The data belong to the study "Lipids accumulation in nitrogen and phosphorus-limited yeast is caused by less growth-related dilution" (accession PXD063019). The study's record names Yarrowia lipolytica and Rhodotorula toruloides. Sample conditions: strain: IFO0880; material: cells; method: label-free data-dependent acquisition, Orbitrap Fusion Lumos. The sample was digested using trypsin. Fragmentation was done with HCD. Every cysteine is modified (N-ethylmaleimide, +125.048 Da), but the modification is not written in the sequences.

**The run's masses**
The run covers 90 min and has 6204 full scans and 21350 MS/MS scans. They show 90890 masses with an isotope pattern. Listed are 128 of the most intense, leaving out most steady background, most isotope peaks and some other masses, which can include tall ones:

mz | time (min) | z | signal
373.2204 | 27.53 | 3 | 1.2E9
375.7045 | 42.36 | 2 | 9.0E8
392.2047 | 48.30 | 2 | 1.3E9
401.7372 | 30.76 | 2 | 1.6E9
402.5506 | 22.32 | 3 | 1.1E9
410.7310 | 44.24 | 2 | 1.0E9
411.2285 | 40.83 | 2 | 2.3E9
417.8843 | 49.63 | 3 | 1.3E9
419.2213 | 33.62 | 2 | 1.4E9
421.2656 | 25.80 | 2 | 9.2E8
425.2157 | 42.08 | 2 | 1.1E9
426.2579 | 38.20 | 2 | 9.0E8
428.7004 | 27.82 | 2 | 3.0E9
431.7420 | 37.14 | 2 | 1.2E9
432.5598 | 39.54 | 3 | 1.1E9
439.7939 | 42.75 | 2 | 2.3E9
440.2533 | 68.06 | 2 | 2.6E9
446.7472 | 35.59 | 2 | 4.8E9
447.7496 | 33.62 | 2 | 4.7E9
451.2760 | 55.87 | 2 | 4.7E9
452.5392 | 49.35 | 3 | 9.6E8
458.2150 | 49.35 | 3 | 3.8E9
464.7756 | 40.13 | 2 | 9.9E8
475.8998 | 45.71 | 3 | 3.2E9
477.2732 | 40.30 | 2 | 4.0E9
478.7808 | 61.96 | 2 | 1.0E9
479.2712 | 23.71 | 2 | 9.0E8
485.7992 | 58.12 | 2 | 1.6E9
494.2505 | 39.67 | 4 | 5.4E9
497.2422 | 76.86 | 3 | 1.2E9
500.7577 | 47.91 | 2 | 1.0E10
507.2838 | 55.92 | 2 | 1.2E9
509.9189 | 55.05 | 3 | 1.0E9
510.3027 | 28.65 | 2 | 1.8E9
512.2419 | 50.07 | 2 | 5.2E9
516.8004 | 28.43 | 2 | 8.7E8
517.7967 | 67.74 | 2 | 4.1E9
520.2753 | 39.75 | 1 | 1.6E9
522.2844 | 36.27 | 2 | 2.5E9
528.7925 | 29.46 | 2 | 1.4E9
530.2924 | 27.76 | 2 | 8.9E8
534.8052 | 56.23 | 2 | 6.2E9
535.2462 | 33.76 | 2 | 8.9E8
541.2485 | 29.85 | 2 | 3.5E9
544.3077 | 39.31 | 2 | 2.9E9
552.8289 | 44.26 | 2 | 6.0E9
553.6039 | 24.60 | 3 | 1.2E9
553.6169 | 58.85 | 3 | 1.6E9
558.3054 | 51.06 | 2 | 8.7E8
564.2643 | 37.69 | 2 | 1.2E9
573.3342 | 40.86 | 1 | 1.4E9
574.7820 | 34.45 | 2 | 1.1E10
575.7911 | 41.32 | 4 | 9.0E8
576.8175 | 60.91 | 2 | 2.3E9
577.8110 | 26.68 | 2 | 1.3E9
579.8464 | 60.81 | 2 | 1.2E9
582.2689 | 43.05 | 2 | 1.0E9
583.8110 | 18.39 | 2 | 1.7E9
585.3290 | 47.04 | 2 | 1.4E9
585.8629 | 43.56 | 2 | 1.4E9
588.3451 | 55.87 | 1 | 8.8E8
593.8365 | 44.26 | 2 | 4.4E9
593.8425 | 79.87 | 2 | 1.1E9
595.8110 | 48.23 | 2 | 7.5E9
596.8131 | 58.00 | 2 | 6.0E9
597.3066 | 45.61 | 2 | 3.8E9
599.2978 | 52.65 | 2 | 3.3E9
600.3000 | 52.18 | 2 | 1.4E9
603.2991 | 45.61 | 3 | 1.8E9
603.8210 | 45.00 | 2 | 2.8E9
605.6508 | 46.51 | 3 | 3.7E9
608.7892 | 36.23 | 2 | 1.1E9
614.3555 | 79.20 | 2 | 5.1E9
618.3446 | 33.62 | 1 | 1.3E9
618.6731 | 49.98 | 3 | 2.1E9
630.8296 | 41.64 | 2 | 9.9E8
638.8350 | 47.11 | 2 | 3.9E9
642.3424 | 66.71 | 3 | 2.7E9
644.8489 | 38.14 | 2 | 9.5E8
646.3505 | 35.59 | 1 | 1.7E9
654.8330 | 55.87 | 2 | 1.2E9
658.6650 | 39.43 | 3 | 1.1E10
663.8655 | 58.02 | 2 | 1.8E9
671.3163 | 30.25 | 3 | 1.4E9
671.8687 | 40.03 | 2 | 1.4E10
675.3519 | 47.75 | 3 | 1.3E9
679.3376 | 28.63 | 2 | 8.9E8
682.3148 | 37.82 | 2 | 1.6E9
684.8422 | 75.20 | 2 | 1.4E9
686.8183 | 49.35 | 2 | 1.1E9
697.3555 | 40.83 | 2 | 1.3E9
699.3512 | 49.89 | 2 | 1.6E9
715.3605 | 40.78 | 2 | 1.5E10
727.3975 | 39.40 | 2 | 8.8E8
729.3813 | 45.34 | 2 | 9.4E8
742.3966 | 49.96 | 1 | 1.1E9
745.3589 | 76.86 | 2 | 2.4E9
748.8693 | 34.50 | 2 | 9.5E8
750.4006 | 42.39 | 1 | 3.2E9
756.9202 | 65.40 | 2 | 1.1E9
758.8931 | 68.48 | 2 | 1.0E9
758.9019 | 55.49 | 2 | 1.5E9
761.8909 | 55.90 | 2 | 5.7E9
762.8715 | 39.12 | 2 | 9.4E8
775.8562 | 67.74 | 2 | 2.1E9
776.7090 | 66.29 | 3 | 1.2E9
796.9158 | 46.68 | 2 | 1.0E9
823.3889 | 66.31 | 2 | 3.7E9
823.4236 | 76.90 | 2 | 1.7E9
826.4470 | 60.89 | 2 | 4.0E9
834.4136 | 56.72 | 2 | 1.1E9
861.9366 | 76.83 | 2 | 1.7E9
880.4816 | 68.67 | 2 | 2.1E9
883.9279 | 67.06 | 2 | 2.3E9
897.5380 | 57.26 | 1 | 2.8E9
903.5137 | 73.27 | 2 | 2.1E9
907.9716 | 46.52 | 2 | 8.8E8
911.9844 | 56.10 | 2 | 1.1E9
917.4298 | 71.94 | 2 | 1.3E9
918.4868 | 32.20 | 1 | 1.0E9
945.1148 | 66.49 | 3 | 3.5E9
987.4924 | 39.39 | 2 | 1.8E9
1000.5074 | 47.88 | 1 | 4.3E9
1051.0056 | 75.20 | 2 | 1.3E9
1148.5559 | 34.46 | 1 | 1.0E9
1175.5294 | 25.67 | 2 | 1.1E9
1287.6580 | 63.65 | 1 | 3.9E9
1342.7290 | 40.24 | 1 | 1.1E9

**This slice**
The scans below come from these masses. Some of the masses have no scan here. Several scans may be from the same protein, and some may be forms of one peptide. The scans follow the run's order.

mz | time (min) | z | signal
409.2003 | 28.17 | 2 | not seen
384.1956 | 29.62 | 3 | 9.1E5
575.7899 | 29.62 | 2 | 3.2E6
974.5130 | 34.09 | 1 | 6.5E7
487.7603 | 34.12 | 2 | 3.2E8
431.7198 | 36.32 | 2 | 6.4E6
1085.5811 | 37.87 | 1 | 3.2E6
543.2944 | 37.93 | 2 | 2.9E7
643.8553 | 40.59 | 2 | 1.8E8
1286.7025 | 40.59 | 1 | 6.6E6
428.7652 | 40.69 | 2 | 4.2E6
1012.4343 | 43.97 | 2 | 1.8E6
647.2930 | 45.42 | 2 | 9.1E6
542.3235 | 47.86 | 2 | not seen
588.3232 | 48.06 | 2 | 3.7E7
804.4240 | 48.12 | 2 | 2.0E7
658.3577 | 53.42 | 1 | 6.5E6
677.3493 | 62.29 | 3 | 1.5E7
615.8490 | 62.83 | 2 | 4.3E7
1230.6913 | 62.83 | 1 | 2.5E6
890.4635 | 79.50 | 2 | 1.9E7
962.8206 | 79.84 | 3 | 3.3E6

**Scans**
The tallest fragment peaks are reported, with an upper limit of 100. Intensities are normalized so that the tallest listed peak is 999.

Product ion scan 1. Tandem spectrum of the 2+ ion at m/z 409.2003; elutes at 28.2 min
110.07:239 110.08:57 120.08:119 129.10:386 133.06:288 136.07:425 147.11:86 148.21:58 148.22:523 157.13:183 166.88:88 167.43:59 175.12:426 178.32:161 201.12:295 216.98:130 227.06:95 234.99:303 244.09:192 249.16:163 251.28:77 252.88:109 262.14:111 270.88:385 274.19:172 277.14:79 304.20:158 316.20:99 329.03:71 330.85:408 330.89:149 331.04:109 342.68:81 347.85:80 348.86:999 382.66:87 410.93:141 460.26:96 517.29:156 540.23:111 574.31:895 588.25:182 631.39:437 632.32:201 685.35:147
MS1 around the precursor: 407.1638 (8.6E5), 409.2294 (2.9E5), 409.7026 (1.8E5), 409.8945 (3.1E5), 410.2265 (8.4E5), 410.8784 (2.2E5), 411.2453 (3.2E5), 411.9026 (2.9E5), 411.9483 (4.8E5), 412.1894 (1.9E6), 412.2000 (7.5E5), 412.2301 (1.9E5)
Interpreted peaks:
y1	175.12
b2-17	227.06
b2	244.09
y2	274.19
y3	460.26
y4	517.29
y5	574.31
y6-17	685.35
Best candidate: DQGGWVR (very likely)

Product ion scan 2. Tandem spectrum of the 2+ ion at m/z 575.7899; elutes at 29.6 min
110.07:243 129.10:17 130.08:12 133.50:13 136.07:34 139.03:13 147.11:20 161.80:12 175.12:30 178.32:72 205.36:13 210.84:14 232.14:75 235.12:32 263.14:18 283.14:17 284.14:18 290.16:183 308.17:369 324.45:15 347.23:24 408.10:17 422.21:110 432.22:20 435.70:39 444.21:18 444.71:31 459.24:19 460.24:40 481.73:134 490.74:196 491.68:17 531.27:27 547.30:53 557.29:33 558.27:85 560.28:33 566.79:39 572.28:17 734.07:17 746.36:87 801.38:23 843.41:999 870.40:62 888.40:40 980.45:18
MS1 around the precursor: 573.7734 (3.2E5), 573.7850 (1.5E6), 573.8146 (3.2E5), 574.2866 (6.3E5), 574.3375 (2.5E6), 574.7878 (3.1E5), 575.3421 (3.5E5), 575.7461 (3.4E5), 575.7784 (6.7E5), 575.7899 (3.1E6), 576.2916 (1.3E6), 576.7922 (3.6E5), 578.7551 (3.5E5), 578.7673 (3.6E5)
Interpreted peaks:
immonium H	110.07
y1	175.12
y2	232.14
HP internal	235.12
PW internal	284.14
b3-18	290.16
b3	308.17
y7^2	422.21
y4	432.22
y8-18^2	481.73
y8^2	490.74
y5	560.28
precursor-18^2	566.79
y6	746.36
y7	843.41
Best candidate: GLHPWQAEGR (near certain)

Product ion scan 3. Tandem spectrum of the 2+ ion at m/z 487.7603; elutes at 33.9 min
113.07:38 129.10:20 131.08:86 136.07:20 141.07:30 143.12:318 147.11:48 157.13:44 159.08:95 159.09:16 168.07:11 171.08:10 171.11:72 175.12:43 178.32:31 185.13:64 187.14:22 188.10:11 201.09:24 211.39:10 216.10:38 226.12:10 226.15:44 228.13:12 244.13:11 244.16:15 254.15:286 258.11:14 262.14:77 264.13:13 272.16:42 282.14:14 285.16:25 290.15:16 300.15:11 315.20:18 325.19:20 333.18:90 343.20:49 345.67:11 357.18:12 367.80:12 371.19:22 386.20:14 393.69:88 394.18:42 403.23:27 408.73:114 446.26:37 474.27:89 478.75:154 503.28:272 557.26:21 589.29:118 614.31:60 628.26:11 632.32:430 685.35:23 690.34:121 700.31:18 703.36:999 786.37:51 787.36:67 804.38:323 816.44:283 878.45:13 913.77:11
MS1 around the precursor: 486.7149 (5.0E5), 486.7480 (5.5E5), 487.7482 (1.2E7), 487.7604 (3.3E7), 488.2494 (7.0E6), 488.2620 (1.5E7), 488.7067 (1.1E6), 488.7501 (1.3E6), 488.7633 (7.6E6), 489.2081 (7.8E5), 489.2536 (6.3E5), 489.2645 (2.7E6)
Interpreted peaks:
y1-18	129.10
a2	131.08
b2-18	141.07
y1	147.11
IA-28 internal	157.13
b2	159.08
IA internal	185.13
AE internal	201.09
y2-18	244.13
a3	244.16
b3-18	254.15
AEG internal	258.11
y2	262.14
b3	272.16
EGL-18 internal	282.14
EGL internal	300.15
a4	315.20
b4-18	325.19
y3	333.18
b4	343.20
GLAD internal	357.18
y8^2	408.73
y4	446.26
precursor-18^2	478.75
y5	503.28
y6-18	614.31
y6	632.32
y7-18	685.35
y7	703.36
y8	816.44
Best candidate: GTIAEGLADK (near certain)
Apparently also in the isolation window: GINTDALDR [z=2] - b2 171.11, y1 175.12, b3 285.16, y2 290.15, b4 386.20, y4 474.27, y5 589.29, y6 690.34, y7 804.38

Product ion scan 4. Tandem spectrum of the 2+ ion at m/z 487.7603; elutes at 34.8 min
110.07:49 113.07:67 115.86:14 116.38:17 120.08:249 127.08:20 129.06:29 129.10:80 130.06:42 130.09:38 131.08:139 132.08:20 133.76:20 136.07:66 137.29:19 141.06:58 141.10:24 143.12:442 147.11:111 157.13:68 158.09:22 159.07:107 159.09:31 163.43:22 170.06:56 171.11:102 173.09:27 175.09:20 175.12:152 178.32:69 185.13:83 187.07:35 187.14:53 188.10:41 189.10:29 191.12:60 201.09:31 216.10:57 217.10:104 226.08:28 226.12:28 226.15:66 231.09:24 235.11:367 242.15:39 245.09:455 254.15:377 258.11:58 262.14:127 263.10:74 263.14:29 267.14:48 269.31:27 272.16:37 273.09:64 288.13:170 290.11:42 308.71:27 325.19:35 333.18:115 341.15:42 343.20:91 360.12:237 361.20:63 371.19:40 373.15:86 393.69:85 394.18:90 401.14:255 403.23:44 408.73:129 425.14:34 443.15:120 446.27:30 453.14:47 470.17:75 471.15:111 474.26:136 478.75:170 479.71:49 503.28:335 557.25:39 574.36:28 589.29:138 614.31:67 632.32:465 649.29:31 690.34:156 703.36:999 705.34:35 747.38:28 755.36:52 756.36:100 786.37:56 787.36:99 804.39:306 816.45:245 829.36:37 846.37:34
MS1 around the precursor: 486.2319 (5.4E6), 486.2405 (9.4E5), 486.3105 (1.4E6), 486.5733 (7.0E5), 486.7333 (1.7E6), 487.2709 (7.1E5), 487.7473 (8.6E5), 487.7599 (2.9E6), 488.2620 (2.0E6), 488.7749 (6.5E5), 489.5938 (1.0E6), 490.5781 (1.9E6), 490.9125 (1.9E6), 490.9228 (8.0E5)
Same precursor as scan 3. Recurring here: scan 3's y2, y3, y4, y5, y6, y7, y8 and y8^2.
Interpreted peaks:
y1-18	129.10
y1-17	130.09
a2	131.08
b2-18	141.06
y1	147.11
b2	159.07
GLA internal	242.15
b3-18	254.15
AEG internal	258.11
y2	262.14
b3	272.16
b4-18	325.19
y3	333.18
b4	343.20
IAEG internal	371.19
y8^2	408.73
y4	446.27
precursor-18^2	478.75
y5	503.28
y6-18	614.31
y6	632.32
y7	703.36
y8	816.45
Best candidate: GTIAEGLADK (near certain)

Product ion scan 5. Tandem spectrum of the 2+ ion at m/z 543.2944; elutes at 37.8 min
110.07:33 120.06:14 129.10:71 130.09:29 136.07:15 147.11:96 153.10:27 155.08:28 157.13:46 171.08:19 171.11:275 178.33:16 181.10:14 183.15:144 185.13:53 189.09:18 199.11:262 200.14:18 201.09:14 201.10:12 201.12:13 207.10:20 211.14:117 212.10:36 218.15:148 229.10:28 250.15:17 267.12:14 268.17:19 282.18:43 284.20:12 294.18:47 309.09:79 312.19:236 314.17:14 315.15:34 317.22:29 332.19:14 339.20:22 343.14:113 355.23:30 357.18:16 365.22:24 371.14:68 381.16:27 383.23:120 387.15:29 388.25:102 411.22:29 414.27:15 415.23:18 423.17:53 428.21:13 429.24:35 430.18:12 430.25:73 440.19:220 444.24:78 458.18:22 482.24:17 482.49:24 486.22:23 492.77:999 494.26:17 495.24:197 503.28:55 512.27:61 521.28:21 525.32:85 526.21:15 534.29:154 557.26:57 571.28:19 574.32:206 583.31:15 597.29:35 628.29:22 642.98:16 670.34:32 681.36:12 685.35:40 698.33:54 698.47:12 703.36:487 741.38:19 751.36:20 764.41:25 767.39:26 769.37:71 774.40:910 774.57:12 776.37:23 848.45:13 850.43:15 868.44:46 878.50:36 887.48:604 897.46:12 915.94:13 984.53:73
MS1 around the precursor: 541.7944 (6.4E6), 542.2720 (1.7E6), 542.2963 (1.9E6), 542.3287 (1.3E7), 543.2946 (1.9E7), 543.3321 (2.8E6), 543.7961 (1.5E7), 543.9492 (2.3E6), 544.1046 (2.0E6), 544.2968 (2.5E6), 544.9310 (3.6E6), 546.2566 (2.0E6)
Interpreted peaks:
y1-18	129.10
y1-17	130.09
y1	147.11
LA-28 internal	157.13
a2	171.11
b2-18	181.10
PL-28 internal	183.15
LA internal	185.13
b2	199.11
y2-18	200.14
AE internal	201.09
y2-17	201.12
PL internal	211.14
y2	218.15
PLA internal	282.18
a3	284.20
b3-18	294.18
b3	312.19
LAE internal	314.17
y3	317.22
a4	355.23
ADAV internal	357.18
b4-18	365.22
b4	383.23
AEAD internal	387.15
y4	388.25
PLAE internal	411.22
y9^2	444.24
y10^2	492.77
b5-18	494.26
y5	503.28
b5	512.27
precursor-18^2	534.29
y6	574.32
b6	583.31
PLAEAD internal	597.29
a7	670.34
y7-18	685.35
b7	698.33
y7	703.36
a8	741.38
b8-18	751.36
b8	769.37
y8	774.40
b9-18	850.43
b9	868.44
y9	887.48
y10	984.53
Best candidate: TPLAEADAVAK (near certain)

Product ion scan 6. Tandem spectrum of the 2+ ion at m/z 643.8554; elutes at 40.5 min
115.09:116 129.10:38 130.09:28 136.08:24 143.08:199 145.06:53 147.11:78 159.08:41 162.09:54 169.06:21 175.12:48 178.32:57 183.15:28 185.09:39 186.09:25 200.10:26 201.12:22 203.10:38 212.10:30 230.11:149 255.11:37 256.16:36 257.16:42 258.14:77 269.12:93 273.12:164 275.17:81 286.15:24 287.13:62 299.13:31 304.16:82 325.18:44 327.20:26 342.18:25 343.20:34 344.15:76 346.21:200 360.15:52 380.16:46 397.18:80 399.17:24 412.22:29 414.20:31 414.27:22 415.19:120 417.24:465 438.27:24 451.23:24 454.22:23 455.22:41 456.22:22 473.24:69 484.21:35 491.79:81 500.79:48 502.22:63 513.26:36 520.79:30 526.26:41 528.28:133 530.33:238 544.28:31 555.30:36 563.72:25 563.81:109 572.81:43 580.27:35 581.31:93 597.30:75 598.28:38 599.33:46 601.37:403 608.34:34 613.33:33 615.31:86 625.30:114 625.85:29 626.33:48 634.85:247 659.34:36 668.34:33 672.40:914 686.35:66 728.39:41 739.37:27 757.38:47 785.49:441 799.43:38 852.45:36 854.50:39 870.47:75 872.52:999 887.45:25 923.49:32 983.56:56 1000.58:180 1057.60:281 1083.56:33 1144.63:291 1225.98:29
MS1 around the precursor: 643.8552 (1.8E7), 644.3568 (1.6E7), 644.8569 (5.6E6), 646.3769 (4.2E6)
Interpreted peaks:
a2	115.09
y1-18	129.10
y1-17	130.09
b2	143.08
SG internal	145.06
y1	147.11
AS internal	159.08
GQ internal	186.09
AQ internal	200.10
SL internal	201.12
b3-18	212.10
b3	230.11
SGQ-18 internal	255.11
LAA internal	256.16
y2-18	257.16
y2-17	258.14
b4-18	269.12
SGQ internal	273.12
y2	275.17
b4	287.13
AAIA internal	327.20
SLAA internal	343.20
ASGQ internal	344.15
y3	346.21
SGQS internal	360.15
b5-18	397.18
b5	415.19
y4	417.24
b6-18	484.21
y10-18^2	491.79
y10^2	500.79
b6	502.22
y11-17^2	520.79
y5	530.33
y12-18^2	563.81
y12^2	572.81
b7-18	597.30
b7-17	598.28
y13-18^2	599.33
y6	601.37
y13^2	608.34
b7	615.31
precursor-18^2	634.85
b8-18	668.34
y7	672.40
b8	686.35
b9-18	739.37
b9	757.38
y8	785.49
b10-18	852.45
y9-18	854.50
b10	870.47
y9	872.52
b11-18	923.49
y10-17	983.56
y10	1000.58
y11	1057.60
y12	1144.63
Best candidate: AASGQSLAAIAAQK (near certain)

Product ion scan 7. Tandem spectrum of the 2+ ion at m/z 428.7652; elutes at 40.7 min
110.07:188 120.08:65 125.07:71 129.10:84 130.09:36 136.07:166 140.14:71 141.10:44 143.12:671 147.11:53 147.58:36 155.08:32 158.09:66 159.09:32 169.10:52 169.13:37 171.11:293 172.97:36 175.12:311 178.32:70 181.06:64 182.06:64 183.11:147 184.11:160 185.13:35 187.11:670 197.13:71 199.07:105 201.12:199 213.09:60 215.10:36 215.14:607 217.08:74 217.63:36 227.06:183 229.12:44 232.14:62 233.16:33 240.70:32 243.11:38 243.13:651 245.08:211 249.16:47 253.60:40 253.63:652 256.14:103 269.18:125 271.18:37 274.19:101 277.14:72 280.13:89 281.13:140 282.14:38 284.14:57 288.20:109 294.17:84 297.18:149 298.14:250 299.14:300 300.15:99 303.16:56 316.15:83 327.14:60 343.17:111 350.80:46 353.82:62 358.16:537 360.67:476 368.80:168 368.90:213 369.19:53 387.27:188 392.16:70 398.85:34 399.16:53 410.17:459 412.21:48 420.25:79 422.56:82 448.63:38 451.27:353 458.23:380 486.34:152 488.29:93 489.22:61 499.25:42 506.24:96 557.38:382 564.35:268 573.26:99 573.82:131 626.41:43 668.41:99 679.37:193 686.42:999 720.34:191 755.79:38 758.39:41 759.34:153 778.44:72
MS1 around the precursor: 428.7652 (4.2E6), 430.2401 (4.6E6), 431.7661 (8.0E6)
Interpreted peaks:
a2	143.12
y1-17	158.09
b2	171.11
y1	175.12
y2	274.19
b3-18	282.14
b3	300.15
y3	387.27
y4	486.34
y5	557.38
y6-18	668.41
y6	686.42
Best candidate: AVEAVLVR (very likely)

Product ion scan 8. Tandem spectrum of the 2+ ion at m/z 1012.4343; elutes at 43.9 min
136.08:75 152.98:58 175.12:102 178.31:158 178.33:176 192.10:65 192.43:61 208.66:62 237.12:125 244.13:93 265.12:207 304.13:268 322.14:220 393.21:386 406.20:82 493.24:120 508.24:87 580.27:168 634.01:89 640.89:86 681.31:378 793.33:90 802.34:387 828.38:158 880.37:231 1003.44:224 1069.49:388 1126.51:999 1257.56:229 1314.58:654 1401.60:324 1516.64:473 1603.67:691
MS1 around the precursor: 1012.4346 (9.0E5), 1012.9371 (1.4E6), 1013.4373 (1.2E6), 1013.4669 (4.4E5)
Interpreted peaks:
immonium Y	136.08
y1	175.12
a2	237.12
GVS internal	244.13
b2	265.12
b3-18	304.13
b3	322.14
y4	406.20
y5	493.24
b5	508.24
y6	580.27
y7	681.31
y17-18^2	793.33
y17^2	802.34
y8	828.38
y19^2	880.37
precursor-18^2	1003.44
y11	1069.49
y12	1126.51
y13	1257.56
y14	1314.58
y15	1401.60
y16	1516.64
y17	1603.67
Best candidate: YTGVSN[Deamidated]SGMGGPSFTSSSGSR (near certain)

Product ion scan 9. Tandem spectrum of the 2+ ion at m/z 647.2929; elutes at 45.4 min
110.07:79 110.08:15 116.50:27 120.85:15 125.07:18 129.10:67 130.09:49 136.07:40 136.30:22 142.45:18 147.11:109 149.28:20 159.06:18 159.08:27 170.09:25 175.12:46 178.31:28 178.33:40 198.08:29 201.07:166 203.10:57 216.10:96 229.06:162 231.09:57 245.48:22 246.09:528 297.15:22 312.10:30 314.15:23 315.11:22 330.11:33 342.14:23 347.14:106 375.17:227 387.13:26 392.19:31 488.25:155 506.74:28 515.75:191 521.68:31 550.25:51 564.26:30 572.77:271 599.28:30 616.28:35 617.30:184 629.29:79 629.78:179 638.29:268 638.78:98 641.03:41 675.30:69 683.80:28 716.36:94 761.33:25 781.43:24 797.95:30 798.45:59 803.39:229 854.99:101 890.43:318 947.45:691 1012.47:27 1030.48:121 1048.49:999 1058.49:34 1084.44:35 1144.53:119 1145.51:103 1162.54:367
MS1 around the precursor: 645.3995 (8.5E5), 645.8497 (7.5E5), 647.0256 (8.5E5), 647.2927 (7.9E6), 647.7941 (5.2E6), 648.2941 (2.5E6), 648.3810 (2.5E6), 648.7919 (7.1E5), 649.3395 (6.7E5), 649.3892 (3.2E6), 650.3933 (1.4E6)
Interpreted peaks:
y1-18	129.10
y1-17	130.09
y1	147.11
TG internal	159.08
NT-18 internal	198.08
NT internal	216.10
b2-17	229.06
b2	246.09
b3-17	330.11
b3	347.14
y2	375.17
b4-17	387.13
y3	488.25
y9-18^2	515.75
y10-18^2	572.77
y4-18	599.28
y4	617.30
precursor-18^2	638.29
precursor-17^2	638.78
y5	716.36
y6	803.39
y7	890.43
y8	947.45
y9-18	1030.48
y9	1048.49
y10-18	1144.53
y10-17	1145.51
y10	1162.54
Best candidate: MNTGSSVELCK (near certain)

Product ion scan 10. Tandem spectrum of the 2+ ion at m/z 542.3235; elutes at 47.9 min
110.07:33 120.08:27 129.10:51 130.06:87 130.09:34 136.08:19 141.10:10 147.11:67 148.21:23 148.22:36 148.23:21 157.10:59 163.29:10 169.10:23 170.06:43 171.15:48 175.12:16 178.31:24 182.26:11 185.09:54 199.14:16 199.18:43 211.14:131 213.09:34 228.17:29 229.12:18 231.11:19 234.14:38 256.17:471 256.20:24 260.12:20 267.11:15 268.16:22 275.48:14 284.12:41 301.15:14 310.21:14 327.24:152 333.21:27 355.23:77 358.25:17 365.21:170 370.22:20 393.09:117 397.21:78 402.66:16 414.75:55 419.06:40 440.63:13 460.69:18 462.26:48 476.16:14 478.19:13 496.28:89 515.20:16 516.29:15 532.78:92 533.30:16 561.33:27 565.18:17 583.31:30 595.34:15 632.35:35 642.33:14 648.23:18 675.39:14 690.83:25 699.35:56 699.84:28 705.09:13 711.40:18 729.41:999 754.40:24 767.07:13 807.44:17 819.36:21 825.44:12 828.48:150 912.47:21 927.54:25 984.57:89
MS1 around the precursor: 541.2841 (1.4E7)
Interpreted peaks:
a2	129.10
y1-17	130.09
PA-28 internal	141.10
y1	147.11
b2	157.10
PA internal	169.10
VV-28 internal	171.15
VV internal	199.14
a3	228.17
VE internal	229.12
y2	234.14
b3	256.17
VPA internal	268.16
a4	327.24
y3	333.21
b4	355.23
y7^2	365.21
PAVE internal	397.21
y8^2	414.75
y4	462.26
PAVEV internal	496.28
y5	561.33
PAVEVS internal	583.31
y6	632.35
y7-18	711.40
y7	729.41
y8	828.48
y9	927.54
y10	984.57
Best candidate: VGVVPAVEVSK (near certain)

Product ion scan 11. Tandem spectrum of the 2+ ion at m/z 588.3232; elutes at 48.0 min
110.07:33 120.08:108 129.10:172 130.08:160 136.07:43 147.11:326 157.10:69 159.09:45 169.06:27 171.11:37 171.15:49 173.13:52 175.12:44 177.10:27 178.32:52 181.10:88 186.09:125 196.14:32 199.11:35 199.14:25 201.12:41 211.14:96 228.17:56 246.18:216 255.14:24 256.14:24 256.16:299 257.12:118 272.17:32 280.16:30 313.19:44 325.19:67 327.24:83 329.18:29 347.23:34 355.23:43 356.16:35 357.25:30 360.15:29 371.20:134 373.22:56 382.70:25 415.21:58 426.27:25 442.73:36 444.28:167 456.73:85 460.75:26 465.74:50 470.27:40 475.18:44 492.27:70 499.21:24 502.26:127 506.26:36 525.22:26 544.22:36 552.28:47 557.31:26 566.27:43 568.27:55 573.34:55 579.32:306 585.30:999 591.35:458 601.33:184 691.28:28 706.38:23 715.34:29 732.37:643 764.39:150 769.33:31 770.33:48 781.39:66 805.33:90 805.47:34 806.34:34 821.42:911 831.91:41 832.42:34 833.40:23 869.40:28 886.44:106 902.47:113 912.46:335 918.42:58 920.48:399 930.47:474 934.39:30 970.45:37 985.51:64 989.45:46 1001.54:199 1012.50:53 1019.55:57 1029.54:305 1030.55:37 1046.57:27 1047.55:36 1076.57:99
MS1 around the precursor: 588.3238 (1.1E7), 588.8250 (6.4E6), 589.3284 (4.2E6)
Interpreted peaks:
immonium F	120.08
y1-18	129.10
y1-17	130.08
y1	147.11
PT-28 internal	171.11
TV-28 internal	173.13
PT-18 internal	181.10
PT internal	199.11
TV internal	201.12
y2-18	228.17
y2	246.18
y3	347.23
DFP internal	360.15
b3	371.20
b7^2	415.21
y4-18	426.27
y4	444.28
b8-18^2	456.73
y8^2	460.75
b8^2	465.74
b4	470.27
b9-18^2	506.26
b5-17	568.27
y5-18	573.34
precursor-18^2	579.32
b5	585.30
y5	591.35
y6	706.38
b6-17	715.34
b6	732.37
y8-18	902.47
b8-18	912.46
y8	920.48
b8	930.47
y9-18	1001.54
b9-17	1012.50
y9	1019.55
b9	1029.54
Best candidate: RVDVDFPTVK (near certain)

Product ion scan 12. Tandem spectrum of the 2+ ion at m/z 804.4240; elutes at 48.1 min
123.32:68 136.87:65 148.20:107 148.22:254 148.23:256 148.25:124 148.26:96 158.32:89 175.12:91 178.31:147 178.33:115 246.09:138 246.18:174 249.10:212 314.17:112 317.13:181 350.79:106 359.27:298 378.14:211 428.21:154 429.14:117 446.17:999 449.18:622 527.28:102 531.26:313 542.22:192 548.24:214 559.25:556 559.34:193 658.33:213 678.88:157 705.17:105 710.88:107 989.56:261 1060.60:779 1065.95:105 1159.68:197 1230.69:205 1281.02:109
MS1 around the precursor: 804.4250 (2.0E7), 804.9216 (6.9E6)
Interpreted peaks:
y1	175.12
b2	249.10
b3	378.14
b4	449.18
b5	548.24
y9	989.56
y10	1060.60
Best candidate: [Gln->pyro-Glu]-QHEAVATTSTTPLIR (very likely)

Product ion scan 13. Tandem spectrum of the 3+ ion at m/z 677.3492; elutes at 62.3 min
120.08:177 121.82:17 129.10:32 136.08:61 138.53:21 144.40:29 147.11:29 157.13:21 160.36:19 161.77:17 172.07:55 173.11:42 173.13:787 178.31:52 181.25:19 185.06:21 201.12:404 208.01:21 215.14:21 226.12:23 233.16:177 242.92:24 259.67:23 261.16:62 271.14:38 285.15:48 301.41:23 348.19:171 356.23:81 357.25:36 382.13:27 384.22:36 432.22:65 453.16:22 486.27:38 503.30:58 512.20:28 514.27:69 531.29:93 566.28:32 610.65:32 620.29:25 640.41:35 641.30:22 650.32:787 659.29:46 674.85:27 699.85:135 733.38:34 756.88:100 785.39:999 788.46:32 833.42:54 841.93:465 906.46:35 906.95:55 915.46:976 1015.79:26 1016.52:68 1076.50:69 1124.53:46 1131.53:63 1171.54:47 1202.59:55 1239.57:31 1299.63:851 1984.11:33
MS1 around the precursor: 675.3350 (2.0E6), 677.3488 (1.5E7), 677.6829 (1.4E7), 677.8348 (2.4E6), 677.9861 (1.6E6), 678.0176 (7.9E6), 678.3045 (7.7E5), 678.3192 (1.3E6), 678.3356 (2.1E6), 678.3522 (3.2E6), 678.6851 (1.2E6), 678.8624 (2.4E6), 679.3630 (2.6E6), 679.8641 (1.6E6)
Interpreted peaks:
immonium F	120.08
y1-18	129.10
y1	147.11
GN internal	172.07
a2	173.13
b2	201.12
FL-28 internal	233.16
FL internal	261.16
GNV internal	271.14
LGN internal	285.15
b3	348.19
y3	357.25
LGNV internal	384.22
FLGN internal	432.22
y9^2	566.28
y16^3	610.65
y11^2	650.32
y12^2	699.85
y13^2	756.88
y14^2	785.39
y7	788.46
y15-17^2	833.42
y15^2	841.93
y16-18^2	906.46
y16-17^2	906.95
y16^2	915.46
y8	1016.52
y10	1202.59
y11	1299.63
Best candidate: TVFLGNVPADCSTSRPLK (near certain)

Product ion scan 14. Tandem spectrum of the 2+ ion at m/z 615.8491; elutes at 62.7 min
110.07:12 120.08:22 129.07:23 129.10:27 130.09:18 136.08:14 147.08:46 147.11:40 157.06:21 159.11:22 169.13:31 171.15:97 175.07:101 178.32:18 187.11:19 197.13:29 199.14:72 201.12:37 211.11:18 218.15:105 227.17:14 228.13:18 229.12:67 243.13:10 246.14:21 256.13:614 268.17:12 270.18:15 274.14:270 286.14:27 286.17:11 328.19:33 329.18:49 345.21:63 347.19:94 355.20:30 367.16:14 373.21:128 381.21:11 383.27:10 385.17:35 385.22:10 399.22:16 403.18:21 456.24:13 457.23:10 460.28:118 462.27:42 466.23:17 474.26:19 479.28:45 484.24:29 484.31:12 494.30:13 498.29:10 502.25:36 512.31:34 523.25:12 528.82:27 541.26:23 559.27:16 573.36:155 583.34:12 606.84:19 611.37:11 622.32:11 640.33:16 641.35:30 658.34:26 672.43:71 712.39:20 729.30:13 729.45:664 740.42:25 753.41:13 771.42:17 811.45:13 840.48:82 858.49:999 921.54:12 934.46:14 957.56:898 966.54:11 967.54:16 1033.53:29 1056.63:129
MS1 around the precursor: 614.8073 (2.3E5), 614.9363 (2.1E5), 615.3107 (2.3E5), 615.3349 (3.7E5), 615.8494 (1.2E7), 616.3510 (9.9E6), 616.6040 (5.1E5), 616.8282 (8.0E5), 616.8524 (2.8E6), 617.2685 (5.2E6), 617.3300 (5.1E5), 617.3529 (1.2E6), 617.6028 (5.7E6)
Interpreted peaks:
y1-18	129.10
y1-17	130.09
a2	147.08
y1	147.11
b2-18	157.06
SV-28 internal	159.11
VV-28 internal	171.15
b2	175.07
SV internal	187.11
VV internal	199.14
y2-17	201.12
VE-18 internal	211.11
y2	218.15
LL internal	227.17
VE internal	229.12
LE internal	243.13
a3	246.14
b3-18	256.13
SVV-18 internal	268.17
GVL internal	270.18
b3	274.14
VEG internal	286.14
SVV internal	286.17
VVE internal	328.19
y3-18	329.18
a4	345.21
y3	347.19
b4-18	355.20
b4	373.21
EGVL internal	399.22
y4	460.28
a5	474.26
y9^2	479.28
b5-18	484.24
b5	502.25
y10^2	528.82
b6-18	541.26
b6	559.27
y5	573.36
precursor-18^2	606.84
b7-18	640.33
b7	658.34
y6	672.43
y7	729.45
b8-18	753.41
b8	771.42
y8-18	840.48
y8	858.49
y9	957.56
y10	1056.63
Best candidate: SSVVEGVLLEAK (near certain)

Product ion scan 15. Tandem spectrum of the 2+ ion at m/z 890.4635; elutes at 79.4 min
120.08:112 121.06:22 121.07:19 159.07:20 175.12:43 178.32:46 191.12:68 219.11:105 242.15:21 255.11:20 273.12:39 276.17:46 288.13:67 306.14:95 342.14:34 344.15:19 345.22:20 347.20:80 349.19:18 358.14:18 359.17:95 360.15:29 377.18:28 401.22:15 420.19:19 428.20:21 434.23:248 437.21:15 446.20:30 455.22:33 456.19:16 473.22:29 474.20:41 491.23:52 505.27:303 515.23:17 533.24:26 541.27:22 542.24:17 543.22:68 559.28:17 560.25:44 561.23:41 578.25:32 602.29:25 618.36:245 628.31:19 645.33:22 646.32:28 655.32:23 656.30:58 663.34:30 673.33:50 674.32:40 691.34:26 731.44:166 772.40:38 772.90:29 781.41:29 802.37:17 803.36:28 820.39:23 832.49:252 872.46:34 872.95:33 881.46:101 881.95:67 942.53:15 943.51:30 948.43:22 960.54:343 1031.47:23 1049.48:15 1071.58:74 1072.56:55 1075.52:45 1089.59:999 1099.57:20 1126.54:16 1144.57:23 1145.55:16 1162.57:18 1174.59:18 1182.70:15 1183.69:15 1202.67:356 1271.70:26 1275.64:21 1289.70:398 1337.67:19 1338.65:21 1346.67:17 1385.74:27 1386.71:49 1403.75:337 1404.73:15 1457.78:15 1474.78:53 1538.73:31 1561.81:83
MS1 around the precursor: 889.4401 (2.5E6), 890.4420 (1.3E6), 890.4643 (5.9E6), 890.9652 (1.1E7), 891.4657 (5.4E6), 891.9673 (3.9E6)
Interpreted peaks:
immonium F	120.08
AS internal	159.07
y1	175.12
a2	191.12
b2	219.11
SAN-18 internal	255.11
SAN internal	273.12
y2	276.17
b3-18	288.13
b3	306.14
ASAN internal	344.15
y3	347.20
a4	349.19
b4-18	359.17
SANS internal	360.15
b4	377.18
y4	434.23
b5-17	474.20
b5	491.23
y5	505.27
b6-18	560.25
b6-17	561.23
b6	578.25
y6	618.36
a7	663.34
b7-18	673.33
b7-17	674.32
b7	691.34
y7	731.44
y15-18^2	772.40
y15-17^2	772.90
y15^2	781.41
b8-18	802.37
b8-17	803.36
b8	820.39
y8	832.49
precursor-18^2	881.46
precursor-17^2	881.95
y9-18	942.53
y9-17	943.51
b9	948.43
y9	960.54
b10-18	1031.47
b10	1049.48
y10-18	1071.58
y10-17	1072.56
y10	1089.59
b11-18	1144.57
b11-17	1145.55
b11	1162.57
y11	1202.67
y12-18	1271.70
b12	1275.64
y12	1289.70
y13-18	1385.74
y13-17	1386.71
y13	1403.75
y14	1474.78
y15	1561.81
Best candidate: FASANSIEQTLLASATR (near certain)

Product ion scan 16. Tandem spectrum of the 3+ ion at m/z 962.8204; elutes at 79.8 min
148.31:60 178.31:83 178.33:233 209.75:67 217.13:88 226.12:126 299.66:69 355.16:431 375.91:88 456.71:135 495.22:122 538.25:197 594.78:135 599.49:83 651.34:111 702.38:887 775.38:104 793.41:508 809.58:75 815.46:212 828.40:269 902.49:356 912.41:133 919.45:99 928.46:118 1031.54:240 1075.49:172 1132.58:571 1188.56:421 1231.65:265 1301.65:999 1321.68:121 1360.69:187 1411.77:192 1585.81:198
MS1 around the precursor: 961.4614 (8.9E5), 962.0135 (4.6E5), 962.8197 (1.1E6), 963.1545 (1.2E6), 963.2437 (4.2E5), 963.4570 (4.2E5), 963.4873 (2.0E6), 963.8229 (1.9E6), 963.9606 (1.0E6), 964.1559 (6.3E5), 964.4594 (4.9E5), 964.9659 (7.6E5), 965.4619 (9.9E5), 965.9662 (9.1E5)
Interpreted peaks:
a2	217.13
PQ internal	226.12
PQE internal	355.16
b8^2	456.71
b9^2	538.25
b10^2	594.78
b11^2	651.34
y7	702.38
b7	775.38
y15^2	793.41
y8	815.46
b14^2	828.40
y9	902.49
b8	912.41
b16-18^2	919.45
b16^2	928.46
y10	1031.54
b9	1075.49
y11	1132.58
b10	1188.56
y12	1231.65
b11	1301.65
y24^2	1321.68
y13	1360.69
y15	1585.81
Best candidate: PFSNSEIHYLLPQEVTESLPVNGSTK (near certain)

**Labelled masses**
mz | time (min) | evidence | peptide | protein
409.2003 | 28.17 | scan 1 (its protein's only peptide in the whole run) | DQGGWVR | Uncharacterized protein (A0A0K3CMQ6) (rests on one peptide)
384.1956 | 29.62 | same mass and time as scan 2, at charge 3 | GLHPWQAEGR | Proteophosphoglycan ppg4 (A0A0K3C996)
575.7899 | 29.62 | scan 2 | GLHPWQAEGR | Proteophosphoglycan ppg4 (A0A0K3C996)
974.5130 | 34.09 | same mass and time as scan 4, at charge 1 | GTIAEGLADK | assimilatory sulfite reductase (NADPH) (A0A0K3C730)
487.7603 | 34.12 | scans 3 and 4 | GTIAEGLADK | assimilatory sulfite reductase (NADPH) (A0A0K3C730)
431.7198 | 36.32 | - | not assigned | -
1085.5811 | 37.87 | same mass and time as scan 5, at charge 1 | TPLAEADAVAK | BY PROTMAP: gi|472583352|gb|EMS20995.1| SNF3 family helicase/atpase [Rhodosporidium toruloides NP11] gi|647401772|emb|CDR48127.1| RHTO0S16e01838g1_1 [Rhodosporidium toruloides] (A0A0K3C9L0)
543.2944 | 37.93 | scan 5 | TPLAEADAVAK | BY PROTMAP: gi|472583352|gb|EMS20995.1| SNF3 family helicase/atpase [Rhodosporidium toruloides NP11] gi|647401772|emb|CDR48127.1| RHTO0S16e01838g1_1 [Rhodosporidium toruloides] (A0A0K3C9L0)
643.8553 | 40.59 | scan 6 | AASGQSLAAIAAQK | ENTH domain-containing protein (A0A2T0A195)
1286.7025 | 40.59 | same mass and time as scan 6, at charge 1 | AASGQSLAAIAAQK | ENTH domain-containing protein (A0A2T0A195)
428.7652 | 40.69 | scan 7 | AVEAVLVR | Nucleolar protein 12 (A0A2T0AF61)
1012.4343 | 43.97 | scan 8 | YTGVSN[Deamidated]SGMGGPSFTSSSGSR | ENTH domain-containing protein (A0A2T0A195)
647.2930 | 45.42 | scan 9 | MNTGSSVELCK | assimilatory sulfite reductase (NADPH) (A0A0K3C730)
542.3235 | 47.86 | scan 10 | VGVVPAVEVSK | Proteophosphoglycan ppg4 (A0A0K3C996)
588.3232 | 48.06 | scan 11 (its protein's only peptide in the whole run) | RVDVDFPTVK | RHTO0S06e11870g1_1 (A0A061B3K6) (rests on one peptide)
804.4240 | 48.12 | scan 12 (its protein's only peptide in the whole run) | [Gln->pyro-Glu]-QHEAVATTSTTPLIR | Uncharacterized protein (A0A0K3CP33) (rests on one peptide)
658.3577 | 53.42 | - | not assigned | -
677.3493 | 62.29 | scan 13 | TVFLGNVPADCSTSRPLK | Nucleolar protein 12 (A0A2T0AF61)
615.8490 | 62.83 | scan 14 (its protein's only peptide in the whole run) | SSVVEGVLLEAK | Translation initiation factor eIF2B subunit delta (A0A061AKJ0) (rests on one peptide)
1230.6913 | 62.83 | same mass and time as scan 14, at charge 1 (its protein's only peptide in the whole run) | SSVVEGVLLEAK | Translation initiation factor eIF2B subunit delta (A0A061AKJ0) (rests on one peptide)
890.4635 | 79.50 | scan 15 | FASANSIEQTLLASATR | BY PROTMAP: gi|472583352|gb|EMS20995.1| SNF3 family helicase/atpase [Rhodosporidium toruloides NP11] gi|647401772|emb|CDR48127.1| RHTO0S16e01838g1_1 [Rhodosporidium toruloides] (A0A0K3C9L0)
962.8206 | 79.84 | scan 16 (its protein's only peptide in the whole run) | PFSNSEIHYLLPQEVTESLPVNGSTK | BY PROTMAP: gi|472585138|gb|EMS22704.1| GCN5-related N-acetyltransferase (GNAT) [Rhodosporidium toruloides NP11] gi|647400097|emb|CDR45204.1| RHTO0S10e06744g1_1 [Rhodosporidium toruloides] (A0A0K3CJK4) (rests on one peptide)

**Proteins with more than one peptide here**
- Scans 2 and 10: 2 peptides of Proteophosphoglycan ppg4 (FGENESH: predicted gene_3.596, A0A0K3C996). These scans cover residues 76-85 and 1993-2003 of its 2018 residues.
- Scans 3, 4 and 9: 2 peptides of assimilatory sulfite reductase (NADPH) (FGENESH: predicted gene_1.333, A0A0K3C730). These scans cover residues 229-239 and 1025-1034 of its 1573 residues.
- Scans 5 and 15: 2 peptides of BY PROTMAP: gi|472583352|gb|EMS20995.1| SNF3 family helicase/atpase [Rhodosporidium toruloides NP11] gi|647401772|emb|CDR48127.1| RHTO0S16e01838g1_1 [Rhodosporidium toruloides] (FGENESH: predicted gene_2.250, A0A0K3C9L0). These scans cover residues 272-282 and 734-750 of its 896 residues.
- Scans 6 and 8: 2 peptides of ENTH domain-containing protein (AAT19DRAFT_9903, A0A2T0A195). These scans cover residues 175-195 and 473-486 of its 514 residues.
- Scans 7 and 13: 2 peptides of Nucleolar protein 12 (AAT19DRAFT_12055, A0A2T0AF61). These scans cover residues 219-236 and 454-461 of its 672 residues.